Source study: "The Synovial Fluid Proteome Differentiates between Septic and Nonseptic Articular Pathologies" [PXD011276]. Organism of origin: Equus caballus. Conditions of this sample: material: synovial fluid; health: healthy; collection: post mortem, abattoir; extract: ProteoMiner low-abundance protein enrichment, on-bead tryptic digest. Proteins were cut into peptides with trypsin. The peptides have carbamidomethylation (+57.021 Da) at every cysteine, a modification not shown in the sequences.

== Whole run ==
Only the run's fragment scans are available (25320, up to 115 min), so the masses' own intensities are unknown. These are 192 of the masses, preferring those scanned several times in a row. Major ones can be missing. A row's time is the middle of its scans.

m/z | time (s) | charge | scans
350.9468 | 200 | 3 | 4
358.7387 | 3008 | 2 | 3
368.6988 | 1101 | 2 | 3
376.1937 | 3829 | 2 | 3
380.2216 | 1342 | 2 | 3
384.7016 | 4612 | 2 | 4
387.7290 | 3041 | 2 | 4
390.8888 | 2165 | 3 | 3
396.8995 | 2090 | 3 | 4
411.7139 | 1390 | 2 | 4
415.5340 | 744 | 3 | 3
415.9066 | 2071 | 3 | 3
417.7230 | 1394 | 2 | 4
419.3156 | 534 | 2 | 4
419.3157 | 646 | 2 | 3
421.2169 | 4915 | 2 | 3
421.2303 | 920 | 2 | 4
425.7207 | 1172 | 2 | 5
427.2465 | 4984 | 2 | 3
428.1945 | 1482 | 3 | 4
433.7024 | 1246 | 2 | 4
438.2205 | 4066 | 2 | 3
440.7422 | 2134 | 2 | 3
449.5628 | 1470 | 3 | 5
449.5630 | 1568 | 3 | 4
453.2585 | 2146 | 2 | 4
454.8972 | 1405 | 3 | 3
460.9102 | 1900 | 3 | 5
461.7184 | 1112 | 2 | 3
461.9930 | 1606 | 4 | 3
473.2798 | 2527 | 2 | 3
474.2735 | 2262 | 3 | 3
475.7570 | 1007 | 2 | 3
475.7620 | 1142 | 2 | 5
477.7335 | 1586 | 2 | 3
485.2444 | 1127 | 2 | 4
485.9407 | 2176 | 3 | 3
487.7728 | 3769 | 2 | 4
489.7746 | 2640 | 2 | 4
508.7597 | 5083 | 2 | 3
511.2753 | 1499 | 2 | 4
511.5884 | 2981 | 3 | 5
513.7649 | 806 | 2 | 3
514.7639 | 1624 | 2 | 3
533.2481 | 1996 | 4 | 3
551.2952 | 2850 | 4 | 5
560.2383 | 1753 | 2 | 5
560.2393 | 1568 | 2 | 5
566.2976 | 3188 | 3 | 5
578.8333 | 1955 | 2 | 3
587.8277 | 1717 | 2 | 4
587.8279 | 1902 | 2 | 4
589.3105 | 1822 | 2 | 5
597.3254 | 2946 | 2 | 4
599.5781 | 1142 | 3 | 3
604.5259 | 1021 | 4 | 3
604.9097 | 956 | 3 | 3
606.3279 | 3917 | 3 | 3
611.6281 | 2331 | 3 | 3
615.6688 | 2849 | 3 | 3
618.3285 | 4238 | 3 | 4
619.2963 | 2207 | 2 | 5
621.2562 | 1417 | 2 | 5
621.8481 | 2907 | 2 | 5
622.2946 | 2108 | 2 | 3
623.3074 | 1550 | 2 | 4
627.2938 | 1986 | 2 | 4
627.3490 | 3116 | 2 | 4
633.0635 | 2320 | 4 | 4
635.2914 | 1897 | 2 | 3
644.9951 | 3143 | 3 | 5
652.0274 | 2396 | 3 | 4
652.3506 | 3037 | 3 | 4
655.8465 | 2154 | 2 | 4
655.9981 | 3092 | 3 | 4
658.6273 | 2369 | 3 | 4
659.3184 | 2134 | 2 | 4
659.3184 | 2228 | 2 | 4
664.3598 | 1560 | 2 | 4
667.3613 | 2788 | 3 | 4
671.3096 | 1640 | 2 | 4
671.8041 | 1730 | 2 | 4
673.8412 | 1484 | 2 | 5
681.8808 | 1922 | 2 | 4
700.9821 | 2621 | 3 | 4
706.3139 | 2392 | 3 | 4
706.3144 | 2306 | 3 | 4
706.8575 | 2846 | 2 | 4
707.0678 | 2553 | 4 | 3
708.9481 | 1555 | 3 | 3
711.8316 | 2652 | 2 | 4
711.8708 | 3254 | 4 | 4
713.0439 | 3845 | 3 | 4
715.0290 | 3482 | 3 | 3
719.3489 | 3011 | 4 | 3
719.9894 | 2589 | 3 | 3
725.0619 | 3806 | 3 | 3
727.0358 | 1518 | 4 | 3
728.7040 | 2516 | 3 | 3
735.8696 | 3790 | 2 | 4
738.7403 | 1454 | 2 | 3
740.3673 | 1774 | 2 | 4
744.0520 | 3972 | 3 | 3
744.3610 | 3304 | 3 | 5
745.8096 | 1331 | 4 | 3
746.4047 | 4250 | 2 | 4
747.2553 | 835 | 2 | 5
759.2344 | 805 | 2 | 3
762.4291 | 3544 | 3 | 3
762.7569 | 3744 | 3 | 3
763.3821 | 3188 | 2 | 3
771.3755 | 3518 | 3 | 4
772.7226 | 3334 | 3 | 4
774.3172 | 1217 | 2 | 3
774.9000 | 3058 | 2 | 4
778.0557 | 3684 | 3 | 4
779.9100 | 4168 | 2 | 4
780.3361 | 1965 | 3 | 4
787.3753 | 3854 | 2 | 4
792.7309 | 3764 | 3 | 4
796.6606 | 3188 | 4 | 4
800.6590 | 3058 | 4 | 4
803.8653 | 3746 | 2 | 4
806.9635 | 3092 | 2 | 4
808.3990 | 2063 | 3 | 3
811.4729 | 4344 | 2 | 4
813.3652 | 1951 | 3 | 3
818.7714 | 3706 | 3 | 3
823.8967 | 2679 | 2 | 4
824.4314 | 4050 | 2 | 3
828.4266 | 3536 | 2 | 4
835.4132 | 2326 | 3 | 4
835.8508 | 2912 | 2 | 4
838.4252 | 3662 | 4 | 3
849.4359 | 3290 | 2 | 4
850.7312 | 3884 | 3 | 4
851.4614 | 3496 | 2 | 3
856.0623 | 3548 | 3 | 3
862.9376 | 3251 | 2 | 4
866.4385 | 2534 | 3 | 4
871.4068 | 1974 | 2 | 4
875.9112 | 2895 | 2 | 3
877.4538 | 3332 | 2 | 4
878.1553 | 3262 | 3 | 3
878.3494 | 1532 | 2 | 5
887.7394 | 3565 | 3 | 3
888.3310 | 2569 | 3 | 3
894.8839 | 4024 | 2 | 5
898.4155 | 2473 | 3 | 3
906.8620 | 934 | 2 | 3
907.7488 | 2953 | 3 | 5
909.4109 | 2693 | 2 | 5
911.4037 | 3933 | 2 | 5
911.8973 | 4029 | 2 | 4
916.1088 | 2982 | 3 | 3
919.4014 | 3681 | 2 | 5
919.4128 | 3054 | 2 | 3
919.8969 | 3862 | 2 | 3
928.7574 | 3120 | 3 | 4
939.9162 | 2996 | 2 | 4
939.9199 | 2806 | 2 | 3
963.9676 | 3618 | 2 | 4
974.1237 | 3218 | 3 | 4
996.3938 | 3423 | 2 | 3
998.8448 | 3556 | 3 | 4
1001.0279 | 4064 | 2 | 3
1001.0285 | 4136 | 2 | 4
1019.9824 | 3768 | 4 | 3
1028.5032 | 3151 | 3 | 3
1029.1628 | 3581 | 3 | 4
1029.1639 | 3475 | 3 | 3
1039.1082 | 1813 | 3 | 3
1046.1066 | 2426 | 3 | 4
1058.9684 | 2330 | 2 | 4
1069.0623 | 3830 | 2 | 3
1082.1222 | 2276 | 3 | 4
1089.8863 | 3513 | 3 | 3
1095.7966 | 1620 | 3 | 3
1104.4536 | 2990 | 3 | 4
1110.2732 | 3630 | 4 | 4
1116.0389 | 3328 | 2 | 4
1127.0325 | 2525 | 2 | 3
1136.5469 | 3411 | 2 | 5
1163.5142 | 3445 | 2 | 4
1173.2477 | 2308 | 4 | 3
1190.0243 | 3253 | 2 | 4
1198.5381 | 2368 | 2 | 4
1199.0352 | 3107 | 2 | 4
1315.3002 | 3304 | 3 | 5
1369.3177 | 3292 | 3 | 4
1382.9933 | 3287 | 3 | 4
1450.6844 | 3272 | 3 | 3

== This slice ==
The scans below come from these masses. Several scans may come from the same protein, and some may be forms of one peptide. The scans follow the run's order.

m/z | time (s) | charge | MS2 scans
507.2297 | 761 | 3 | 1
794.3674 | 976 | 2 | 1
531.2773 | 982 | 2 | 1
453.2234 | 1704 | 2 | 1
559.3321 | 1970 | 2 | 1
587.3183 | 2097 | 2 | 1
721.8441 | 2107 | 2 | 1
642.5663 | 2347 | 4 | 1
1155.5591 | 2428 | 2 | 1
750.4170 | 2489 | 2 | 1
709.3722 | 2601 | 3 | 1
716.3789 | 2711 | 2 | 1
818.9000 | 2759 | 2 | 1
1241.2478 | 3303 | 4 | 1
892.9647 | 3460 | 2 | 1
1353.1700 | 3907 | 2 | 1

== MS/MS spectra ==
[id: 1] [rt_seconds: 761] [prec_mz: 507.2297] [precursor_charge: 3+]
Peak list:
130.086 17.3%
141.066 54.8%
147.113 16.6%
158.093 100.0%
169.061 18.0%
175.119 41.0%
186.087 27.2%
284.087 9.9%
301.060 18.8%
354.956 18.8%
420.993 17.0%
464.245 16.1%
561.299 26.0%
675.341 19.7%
Best match: NADSADRDNPSTTR, 0.90
Protein: UDP-N-acetylhexosamine pyrophosphorylase-like protein 1 (UAP1L1, A0A3Q2GW03)
Annotated peaks:
175.119,y1
464.245,y4
561.299,y5
675.341,y6
186.087,b2
169.061,b2-NH3
284.087,b3-NH3
158.093,a2

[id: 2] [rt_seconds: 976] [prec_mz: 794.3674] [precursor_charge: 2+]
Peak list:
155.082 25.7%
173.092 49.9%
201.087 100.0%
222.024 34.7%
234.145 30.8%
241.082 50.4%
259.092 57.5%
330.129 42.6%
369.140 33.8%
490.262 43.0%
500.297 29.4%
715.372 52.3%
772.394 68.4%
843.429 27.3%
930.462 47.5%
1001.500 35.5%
Best match: AEEEQASAGPGAGGAASK, 0.99
Protein: Rho GTPase activating protein 45 (ARHGAP45, F7DGP4)
Annotated peaks:
234.145,y2
490.262,y6
715.372,y9
772.394,y10
843.429,y11
930.462,y12
1001.500,y13
201.087,b2
330.129,b3
173.092,a2
155.082,int. GP
241.082,int. EE-H2O
259.092,int. EE

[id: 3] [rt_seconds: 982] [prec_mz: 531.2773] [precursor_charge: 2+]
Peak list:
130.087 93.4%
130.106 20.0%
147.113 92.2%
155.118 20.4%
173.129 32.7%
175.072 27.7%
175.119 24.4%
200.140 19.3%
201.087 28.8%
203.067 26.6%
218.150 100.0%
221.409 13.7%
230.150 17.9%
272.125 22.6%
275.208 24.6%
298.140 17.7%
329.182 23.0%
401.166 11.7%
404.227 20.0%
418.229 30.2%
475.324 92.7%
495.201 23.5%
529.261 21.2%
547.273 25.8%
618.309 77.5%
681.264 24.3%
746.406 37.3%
Best match: DSLKAEAEAK, 0.99
Protein: Rho GTPase activating protein 45 (ARHGAP45, F7DGP4)
Annotated peaks:
147.113,y1
218.150,y2
418.229,y4
547.273,y5
618.309,y6
746.406,y7
203.067,b2
130.087,y1-NH3
200.140,y2-H2O
329.182,y3-H2O
529.261,y5-H2O
298.140,b3-H2O
175.072,a2
201.087,int. AE
272.125,int. AEA
401.166,int. AEAE

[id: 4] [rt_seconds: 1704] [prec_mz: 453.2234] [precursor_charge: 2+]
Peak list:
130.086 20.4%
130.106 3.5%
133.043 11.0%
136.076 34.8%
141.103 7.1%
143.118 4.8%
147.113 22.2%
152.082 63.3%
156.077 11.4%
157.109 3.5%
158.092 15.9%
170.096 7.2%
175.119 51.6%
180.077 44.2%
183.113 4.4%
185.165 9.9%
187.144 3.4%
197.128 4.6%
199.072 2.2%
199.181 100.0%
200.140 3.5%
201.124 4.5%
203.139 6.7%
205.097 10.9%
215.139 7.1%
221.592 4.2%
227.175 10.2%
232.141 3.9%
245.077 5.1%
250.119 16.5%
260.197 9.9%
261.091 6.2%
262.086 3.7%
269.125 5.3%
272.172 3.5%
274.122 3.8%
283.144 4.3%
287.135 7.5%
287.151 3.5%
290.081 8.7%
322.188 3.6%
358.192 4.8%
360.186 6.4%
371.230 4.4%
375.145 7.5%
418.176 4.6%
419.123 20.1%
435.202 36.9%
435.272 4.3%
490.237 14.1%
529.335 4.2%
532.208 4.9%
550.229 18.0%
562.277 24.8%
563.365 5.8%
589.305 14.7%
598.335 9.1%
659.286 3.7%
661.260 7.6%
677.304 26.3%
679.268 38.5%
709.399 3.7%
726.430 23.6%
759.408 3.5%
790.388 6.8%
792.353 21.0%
Best match: ILEDMER, 0.90
Protein: UDP-N-acetylhexosamine pyrophosphorylase-like protein 1 (UAP1L1, A0A3Q2GW03)
Annotated peaks:
175.119,y1
435.202,y3
550.229,y4
679.268,y5
792.353,y6
227.175,b2
157.109,y1-H2O
158.092,y1-NH3
287.135,y2-NH3
418.176,y3-NH3
661.260,y5-H2O
199.181,a2

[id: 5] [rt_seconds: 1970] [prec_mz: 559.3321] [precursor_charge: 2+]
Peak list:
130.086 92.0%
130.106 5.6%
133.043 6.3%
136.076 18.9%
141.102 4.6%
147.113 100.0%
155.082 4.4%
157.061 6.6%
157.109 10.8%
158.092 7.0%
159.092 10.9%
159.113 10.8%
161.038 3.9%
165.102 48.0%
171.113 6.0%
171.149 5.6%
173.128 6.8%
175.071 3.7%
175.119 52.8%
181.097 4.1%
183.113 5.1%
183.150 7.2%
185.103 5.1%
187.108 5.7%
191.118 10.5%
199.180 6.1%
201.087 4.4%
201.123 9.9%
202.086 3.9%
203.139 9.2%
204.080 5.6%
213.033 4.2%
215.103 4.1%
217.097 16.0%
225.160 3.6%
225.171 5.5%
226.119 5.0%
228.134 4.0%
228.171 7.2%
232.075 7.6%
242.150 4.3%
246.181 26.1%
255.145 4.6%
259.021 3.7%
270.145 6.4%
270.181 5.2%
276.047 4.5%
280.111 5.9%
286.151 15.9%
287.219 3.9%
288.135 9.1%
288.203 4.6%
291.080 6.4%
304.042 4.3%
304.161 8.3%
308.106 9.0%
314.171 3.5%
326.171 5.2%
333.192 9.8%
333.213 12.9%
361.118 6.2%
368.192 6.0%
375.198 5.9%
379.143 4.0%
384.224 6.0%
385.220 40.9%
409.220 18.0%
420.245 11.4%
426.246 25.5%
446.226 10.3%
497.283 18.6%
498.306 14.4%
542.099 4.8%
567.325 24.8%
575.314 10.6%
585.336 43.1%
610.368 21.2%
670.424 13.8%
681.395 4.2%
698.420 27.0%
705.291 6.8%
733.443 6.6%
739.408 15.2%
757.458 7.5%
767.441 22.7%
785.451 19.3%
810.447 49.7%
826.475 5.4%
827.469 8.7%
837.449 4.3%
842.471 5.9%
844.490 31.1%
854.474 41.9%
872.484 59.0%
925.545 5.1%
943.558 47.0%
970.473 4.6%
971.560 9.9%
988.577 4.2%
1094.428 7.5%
Best match: RIDISLSSVK, 0.99
Protein: Galectin-3-binding protein (LGALS3BP, A0A3Q2I8H8)
Annotated peaks:
147.113,y1
246.181,y2
333.213,y3
420.245,y4
733.443,y7
385.220,b3
498.306,b4
585.336,b5
698.420,b6
785.451,b7
872.484,b8
971.560,b9
130.086,y1-NH3
228.171,y2-H2O
368.192,b3-NH3
567.325,b5-H2O
681.395,b6-NH3
767.441,b7-H2O
384.224,b7-H2O(2+)
854.474,b8-H2O
670.424,a6
757.458,a7
844.490,a8
943.558,a9
157.061,int. SS-H2O
159.113,int. SV-CO
173.128,int. IS-CO
175.071,int. SS
183.113,int. IS-H2O
187.108,int. SV
201.123,int. IS
Probable second peptide in the scan: FCAELAPGPR [z=2] - y1 175.119, b2 308.106, b3 379.143, y4 426.246, y5 497.283, y6 610.368, y7 739.408, y8 810.447, y9 970.473

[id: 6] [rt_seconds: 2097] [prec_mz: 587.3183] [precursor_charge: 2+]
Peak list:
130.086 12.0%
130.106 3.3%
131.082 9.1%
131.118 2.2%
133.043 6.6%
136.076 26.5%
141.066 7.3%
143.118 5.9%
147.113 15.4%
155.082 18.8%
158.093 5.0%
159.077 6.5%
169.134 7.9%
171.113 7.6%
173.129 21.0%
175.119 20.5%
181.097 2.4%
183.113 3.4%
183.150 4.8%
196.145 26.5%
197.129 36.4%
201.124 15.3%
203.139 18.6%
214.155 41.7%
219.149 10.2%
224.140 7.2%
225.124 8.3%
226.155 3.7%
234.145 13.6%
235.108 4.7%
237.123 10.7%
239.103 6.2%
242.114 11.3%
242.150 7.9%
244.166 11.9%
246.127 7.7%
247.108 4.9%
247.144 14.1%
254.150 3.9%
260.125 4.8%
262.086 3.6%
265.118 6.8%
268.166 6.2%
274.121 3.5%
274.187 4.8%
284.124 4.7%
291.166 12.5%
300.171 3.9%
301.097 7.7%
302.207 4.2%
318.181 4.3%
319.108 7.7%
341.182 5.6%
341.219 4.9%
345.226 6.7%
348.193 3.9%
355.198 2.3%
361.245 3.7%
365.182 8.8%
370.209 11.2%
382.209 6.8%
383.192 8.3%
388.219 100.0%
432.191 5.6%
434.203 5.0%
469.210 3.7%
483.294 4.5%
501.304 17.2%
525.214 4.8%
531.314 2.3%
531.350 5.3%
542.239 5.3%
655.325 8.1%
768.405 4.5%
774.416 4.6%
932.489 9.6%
Best match: QIGTCILPGSK, 0.99
Protein: Beta/alpha-defensin C-terminal domain-containing protein (A0A5F5PVM9)
Annotated peaks:
147.113,y1
234.145,y2
291.166,y3
388.219,y4
501.304,y5
774.416,y7
932.489,y9
242.150,b2
130.086,y1-NH3
370.209,y4-H2O
483.294,y5-H2O
224.140,b2-H2O
225.124,b2-NH3
382.209,b4-H2O
383.192,b4-NH3
542.239,b5-H2O
655.325,b6-H2O
768.405,b7-H2O
214.155,a2
242.114,int. PGS
268.166,int. LPG
301.097,int. GTC-H2O
319.108,int. GTC
355.198,int. LPGS
432.191,int. IGTC
133.043,imm C(cam)

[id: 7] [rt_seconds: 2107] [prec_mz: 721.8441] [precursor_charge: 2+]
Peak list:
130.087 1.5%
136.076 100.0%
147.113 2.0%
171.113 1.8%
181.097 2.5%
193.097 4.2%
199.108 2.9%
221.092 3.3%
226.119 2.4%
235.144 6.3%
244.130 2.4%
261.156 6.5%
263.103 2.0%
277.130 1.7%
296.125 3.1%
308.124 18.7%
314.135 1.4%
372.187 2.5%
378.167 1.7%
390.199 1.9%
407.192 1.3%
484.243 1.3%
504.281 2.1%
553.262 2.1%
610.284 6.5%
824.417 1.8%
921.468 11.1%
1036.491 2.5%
Best match: SGYVDPTIGYENK, 0.99
Protein: Galectin-3-binding protein (LGALS3BP, A0A3Q2I8H8)
Annotated peaks:
147.113,y1
261.156,y2
390.199,y3
553.262,y4
610.284,y5
824.417,y7
921.468,y8
1036.491,y9
308.124,b3
407.192,b4
130.087,y1-NH3
244.130,y2-NH3
372.187,y3-H2O
171.113,int. IG
181.097,int. PT-H2O
193.097,int. GY-CO
199.108,int. PT
221.092,int. GY
296.125,int. DPT-H2O
314.135,int. DPT
378.167,int. YVD
136.076,imm Y

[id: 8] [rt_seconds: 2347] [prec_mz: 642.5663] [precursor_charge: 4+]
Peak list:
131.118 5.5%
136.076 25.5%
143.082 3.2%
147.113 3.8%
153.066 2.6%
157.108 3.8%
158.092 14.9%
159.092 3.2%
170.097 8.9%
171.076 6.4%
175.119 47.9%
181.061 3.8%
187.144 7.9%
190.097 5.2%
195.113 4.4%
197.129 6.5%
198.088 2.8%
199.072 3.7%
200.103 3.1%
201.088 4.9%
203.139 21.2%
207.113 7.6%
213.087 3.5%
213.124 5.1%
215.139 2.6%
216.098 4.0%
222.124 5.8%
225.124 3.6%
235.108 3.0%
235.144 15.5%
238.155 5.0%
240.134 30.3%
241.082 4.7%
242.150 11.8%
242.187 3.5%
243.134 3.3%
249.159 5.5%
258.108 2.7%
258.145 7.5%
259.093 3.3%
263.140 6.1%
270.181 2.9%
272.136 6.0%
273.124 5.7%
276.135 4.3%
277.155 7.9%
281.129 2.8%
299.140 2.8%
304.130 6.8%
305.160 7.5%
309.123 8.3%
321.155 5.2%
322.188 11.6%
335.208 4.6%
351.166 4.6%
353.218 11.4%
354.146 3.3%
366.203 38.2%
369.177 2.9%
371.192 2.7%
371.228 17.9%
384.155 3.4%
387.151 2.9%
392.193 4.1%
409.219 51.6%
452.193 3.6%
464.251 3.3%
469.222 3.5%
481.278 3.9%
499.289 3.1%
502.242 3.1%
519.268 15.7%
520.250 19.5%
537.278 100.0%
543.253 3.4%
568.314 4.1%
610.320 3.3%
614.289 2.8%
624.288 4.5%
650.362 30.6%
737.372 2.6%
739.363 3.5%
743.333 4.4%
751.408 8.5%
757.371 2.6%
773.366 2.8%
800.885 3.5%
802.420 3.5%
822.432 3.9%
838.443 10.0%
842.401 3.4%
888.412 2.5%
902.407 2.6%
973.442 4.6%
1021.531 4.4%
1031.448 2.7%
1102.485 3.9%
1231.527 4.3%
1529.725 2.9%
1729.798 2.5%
Best match: EKLQEEMVQREEAESTLQSFR, 0.99
Protein: Vimentin (VIM, F7B5C4)
Annotated peaks:
175.119,y1
322.188,y2
409.219,y3
537.278,y4
650.362,y5
751.408,y6
838.443,y7
258.145,b2
371.228,b3
499.289,b4
757.371,b6
888.412,b7
1529.725,b12
800.885,b13(2+)
1729.798,b14
157.108,y1-H2O
158.092,y1-NH3
305.160,y2-NH3
392.193,y3-NH3
519.268,y4-H2O
520.250,y4-NH3
240.134,b2-H2O
353.218,b3-H2O
481.278,b4-H2O
610.320,b5-H2O
739.363,b6-H2O
187.144,int. TL-CO
197.129,int. TL-H2O
198.088,int. QS-H2O
201.088,int. EA
207.113,int. SF-CO
215.139,int. TL
216.098,int. QS
235.108,int. SF
241.082,int. EE-H2O
242.150,int. LQ
242.187,int. KL
258.108,int. QE
259.093,int. EE
371.192,int. LQE
387.151,int. QEE
543.253,int. QREE

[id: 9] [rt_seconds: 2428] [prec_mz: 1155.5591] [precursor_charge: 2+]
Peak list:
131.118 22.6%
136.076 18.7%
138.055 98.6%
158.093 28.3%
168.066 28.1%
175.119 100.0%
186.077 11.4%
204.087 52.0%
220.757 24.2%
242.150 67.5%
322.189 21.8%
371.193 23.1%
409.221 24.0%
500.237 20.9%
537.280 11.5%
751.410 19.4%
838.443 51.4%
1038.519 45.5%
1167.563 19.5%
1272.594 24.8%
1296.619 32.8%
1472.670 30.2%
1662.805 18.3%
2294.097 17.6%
Relative to scan 8, the neutral mass is about 257.13 Da lighter. The peaks in common include scan 8's y1, y2, y3, y4, y6 and y7. Shifted by that mass: scan 8's b4 to 242.150 (b2 here), b6 to 500.237 (b4 here), b12 to 1272.594 (b10 here), b14 to 1472.670 (b12 here).
Best match: LQEEMVQREEAESTLQSFR, 0.99
Protein: Vimentin (VIM, F7B5C4)
Annotated peaks:
175.119,y1
322.189,y2
409.221,y3
537.280,y4
751.410,y6
838.443,y7
1038.519,y9
1167.563,y10
1296.619,y11
242.150,b2
371.193,b3
500.237,b4
1272.594,b10
1472.670,b12
158.093,y1-NH3
1662.805,y14-NH3

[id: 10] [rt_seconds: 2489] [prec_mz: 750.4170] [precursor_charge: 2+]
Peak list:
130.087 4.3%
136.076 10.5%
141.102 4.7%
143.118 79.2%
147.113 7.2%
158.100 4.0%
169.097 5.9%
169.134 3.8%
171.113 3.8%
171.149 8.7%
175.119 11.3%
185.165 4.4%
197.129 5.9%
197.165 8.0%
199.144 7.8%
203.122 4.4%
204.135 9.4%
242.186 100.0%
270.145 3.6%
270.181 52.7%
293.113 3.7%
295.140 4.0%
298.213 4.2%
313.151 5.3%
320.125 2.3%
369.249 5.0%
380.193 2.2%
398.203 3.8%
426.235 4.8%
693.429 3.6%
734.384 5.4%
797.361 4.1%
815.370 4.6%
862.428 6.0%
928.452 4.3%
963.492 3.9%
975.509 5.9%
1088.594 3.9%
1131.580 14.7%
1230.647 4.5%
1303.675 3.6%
Best match: unassigned

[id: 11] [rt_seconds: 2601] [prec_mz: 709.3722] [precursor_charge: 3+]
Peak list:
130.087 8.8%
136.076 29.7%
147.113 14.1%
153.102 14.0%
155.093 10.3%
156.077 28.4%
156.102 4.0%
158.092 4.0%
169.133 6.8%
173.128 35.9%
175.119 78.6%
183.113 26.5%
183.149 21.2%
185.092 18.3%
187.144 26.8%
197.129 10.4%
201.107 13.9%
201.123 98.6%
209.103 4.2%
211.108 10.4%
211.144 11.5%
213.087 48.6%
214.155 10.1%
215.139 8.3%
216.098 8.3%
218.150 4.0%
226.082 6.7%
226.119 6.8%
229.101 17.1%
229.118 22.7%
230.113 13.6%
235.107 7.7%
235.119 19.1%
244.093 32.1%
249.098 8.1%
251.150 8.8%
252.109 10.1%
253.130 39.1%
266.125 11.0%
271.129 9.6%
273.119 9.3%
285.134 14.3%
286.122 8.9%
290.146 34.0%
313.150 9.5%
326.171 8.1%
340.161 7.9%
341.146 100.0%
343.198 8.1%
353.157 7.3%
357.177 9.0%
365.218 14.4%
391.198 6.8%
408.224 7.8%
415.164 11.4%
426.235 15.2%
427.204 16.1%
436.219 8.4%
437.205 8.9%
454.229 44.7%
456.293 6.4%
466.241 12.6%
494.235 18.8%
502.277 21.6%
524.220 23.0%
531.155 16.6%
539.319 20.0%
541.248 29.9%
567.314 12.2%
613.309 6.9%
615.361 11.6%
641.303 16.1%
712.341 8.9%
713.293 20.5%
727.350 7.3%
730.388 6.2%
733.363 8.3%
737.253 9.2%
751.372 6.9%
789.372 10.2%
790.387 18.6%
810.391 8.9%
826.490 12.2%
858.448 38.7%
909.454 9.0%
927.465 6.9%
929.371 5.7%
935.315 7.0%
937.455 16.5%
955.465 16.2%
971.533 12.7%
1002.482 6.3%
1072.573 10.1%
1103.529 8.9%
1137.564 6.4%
Best match: EVVTNHAGFVTIGADLHFAK, 0.99
Protein: Phospholipid transfer protein (PLTP, F7CR03)
Annotated peaks:
147.113,y1
218.150,y2
365.218,y3
183.113,y3(2+)
502.277,y4
615.361,y5
730.388,y6
858.448,y8
971.533,y9
1072.573,y10
229.118,b2
751.372,b7
955.465,b9
130.087,y1-NH3
211.108,b2-H2O
733.363,b7-H2O
790.387,b8-H2O
937.455,b9-H2O
1137.564,b11-H2O
201.123,a2
927.465,a9
244.093,int. GAD
266.125,int. HAG
343.198,int. TIGA
353.157,int. TNH
357.177,int. IGAD

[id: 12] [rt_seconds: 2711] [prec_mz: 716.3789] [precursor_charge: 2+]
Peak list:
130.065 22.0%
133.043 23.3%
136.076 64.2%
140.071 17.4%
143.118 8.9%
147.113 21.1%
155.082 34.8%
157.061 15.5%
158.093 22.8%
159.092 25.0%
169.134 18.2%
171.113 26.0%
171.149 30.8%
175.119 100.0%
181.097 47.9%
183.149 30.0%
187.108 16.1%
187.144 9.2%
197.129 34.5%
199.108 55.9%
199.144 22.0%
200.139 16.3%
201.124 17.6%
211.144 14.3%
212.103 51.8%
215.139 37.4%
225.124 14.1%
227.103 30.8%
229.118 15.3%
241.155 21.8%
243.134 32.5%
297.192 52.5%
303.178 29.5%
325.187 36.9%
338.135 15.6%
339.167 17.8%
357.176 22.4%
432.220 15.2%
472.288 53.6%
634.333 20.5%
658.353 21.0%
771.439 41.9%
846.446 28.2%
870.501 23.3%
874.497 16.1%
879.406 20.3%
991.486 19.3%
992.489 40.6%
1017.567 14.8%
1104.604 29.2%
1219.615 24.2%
Best match: TPESFVLADTPVR, 0.99
Protein: Tyrosine-protein phosphatase non-receptor type 12 (PTPN12, A0A3Q2HB13)
Annotated peaks:
175.119,y1
472.288,y4
658.353,y6
771.439,y7
870.501,y8
1017.567,y9
1104.604,y10
199.108,b2
158.093,y1-NH3
181.097,b2-H2O
171.113,a2

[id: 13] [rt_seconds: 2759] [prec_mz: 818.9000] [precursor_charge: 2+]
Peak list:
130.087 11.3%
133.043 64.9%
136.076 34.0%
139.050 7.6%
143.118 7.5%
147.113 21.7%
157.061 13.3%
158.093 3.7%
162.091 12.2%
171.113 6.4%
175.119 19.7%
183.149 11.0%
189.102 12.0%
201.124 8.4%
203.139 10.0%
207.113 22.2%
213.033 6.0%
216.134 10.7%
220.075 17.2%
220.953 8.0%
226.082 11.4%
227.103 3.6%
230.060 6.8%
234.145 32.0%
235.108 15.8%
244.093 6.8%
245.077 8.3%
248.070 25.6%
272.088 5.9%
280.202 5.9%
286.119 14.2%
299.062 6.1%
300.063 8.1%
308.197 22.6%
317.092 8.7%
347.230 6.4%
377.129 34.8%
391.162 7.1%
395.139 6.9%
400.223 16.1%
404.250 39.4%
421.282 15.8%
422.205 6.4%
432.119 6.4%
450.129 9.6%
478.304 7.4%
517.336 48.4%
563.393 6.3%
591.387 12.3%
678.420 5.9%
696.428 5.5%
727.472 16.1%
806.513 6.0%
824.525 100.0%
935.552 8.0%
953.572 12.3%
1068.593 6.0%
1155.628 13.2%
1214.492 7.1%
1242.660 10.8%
Best match: FSCSSDEPPILGLSK, 0.99
Protein: Galectin-3-binding protein (LGALS3BP, A0A3Q2I8H8)
Annotated peaks:
147.113,y1
234.145,y2
347.230,y3
404.250,y4
517.336,y5
727.472,y7
824.525,y8
953.572,y9
1068.593,y10
1155.628,y11
1242.660,y12
235.108,b2
395.139,b3
130.087,y1-NH3
216.134,y2-H2O
806.513,y8-H2O
935.552,y9-H2O
377.129,b3-H2O
207.113,a2
143.118,int. LG-CO
171.113,int. LG
201.124,int. LS
220.075,int. SC-CO
227.103,int. EP
230.060,int. SC-H2O
245.077,int. DE
248.070,int. SC
308.197,int. PPI
421.282,int. PPIL
450.129,int. CSSD
478.304,int. PPILG
591.387,int. PPILGL
133.043,imm C(cam)

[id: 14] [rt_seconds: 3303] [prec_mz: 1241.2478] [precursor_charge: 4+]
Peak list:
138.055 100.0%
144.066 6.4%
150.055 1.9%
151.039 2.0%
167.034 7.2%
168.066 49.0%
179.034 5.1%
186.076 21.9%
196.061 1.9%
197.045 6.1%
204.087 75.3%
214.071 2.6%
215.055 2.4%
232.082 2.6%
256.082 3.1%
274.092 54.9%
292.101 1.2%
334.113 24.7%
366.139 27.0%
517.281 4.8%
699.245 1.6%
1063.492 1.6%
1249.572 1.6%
Best match: not identified

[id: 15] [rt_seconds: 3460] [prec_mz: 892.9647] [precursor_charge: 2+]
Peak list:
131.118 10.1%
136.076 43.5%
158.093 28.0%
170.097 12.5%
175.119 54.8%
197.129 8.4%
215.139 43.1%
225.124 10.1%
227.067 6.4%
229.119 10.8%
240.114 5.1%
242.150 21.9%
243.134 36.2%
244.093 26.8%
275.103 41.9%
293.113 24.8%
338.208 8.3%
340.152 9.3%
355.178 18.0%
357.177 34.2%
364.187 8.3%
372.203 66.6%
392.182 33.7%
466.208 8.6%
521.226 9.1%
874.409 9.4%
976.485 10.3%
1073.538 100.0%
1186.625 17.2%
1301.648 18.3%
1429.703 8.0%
Best match: ELLQDLPSENWATLR, 0.99
Protein: Rho GTPase activating protein 45 (ARHGAP45, F7DGP4)
Annotated peaks:
175.119,y1
976.485,y8
1073.538,y9
1186.625,y10
1301.648,y11
1429.703,y12
243.134,b2
158.093,y1-NH3
225.124,b2-H2O
338.208,b3-H2O
215.139,a2
229.119,int. DL
242.150,int. LQ
244.093,int. QD
357.177,int. LQD

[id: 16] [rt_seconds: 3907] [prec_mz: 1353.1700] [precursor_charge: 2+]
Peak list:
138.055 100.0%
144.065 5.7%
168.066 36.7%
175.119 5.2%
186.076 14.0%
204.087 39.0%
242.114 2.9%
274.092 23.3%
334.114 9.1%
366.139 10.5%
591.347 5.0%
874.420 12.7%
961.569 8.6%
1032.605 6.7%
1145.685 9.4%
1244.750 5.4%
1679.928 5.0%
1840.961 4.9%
Best match: TGTLESNYCSSNFVLAGTVITTITR, 0.90
Protein: Procollagen C-endopeptidase enhancer 2 (PCOLCE2, A0A9L0S491)
Annotated peaks:
175.119,y1
591.347,y5
961.569,y9
1032.605,y10
1145.685,y11
1244.750,y12
1679.928,y16
242.114,b3-H2O

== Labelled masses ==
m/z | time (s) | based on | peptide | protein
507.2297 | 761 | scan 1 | NADSADRDNPSTTR | UAP1L1
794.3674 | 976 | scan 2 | AEEEQASAGPGAGGAASK | ARHGAP45
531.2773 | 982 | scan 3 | DSLKAEAEAK | ARHGAP45
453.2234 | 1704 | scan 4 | ILEDMER | UAP1L1
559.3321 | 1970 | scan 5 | RIDISLSSVK | LGALS3BP
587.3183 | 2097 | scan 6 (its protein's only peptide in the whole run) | QIGTCILPGSK | Beta/alpha-defensin C-terminal domain-containing protein (A0A5F5PVM9) (rests on one peptide)
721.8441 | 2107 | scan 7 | SGYVDPTIGYENK | LGALS3BP
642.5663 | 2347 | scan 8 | EKLQEEMVQREEAESTLQSFR | VIM
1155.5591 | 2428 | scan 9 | LQEEMVQREEAESTLQSFR | VIM
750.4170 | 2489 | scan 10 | no label | -
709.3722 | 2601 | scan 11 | EVVTNHAGFVTIGADLHFAK | PLTP
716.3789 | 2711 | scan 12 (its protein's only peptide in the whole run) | TPESFVLADTPVR | PTPN12 (rests on one peptide)
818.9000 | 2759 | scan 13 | FSCSSDEPPILGLSK | LGALS3BP
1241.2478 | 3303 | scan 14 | no label | -
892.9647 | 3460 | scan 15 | ELLQDLPSENWATLR | ARHGAP45
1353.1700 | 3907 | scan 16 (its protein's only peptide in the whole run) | TGTLESNYCSSNFVLAGTVITTITR | PCOLCE2 (rests on one peptide)

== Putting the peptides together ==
- Scans 1 and 4: 2 peptides of UDP-N-acetylhexosamine pyrophosphorylase-like protein 1 (UAP1L1, A0A3Q2GW03). These scans cover residues 238-244 and 411-424 of its 504 residues.
- Scans 2, 3 and 15: 3 peptides of Rho GTPase activating protein 45 (ARHGAP45, F7DGP4). These scans cover residues 426-443, 860-869 and 894-908 of its 1147 residues.
- Scans 5, 7 and 13: 3 peptides of Galectin-3-binding protein (LGALS3BP, A0A3Q2I8H8). These scans cover residues 216-225 and 476-503 of its 567 residues.
- Scans 8 and 9: 2 peptides of Vimentin (VIM, F7B5C4). These scans cover residues 187-207 of its 471 residues.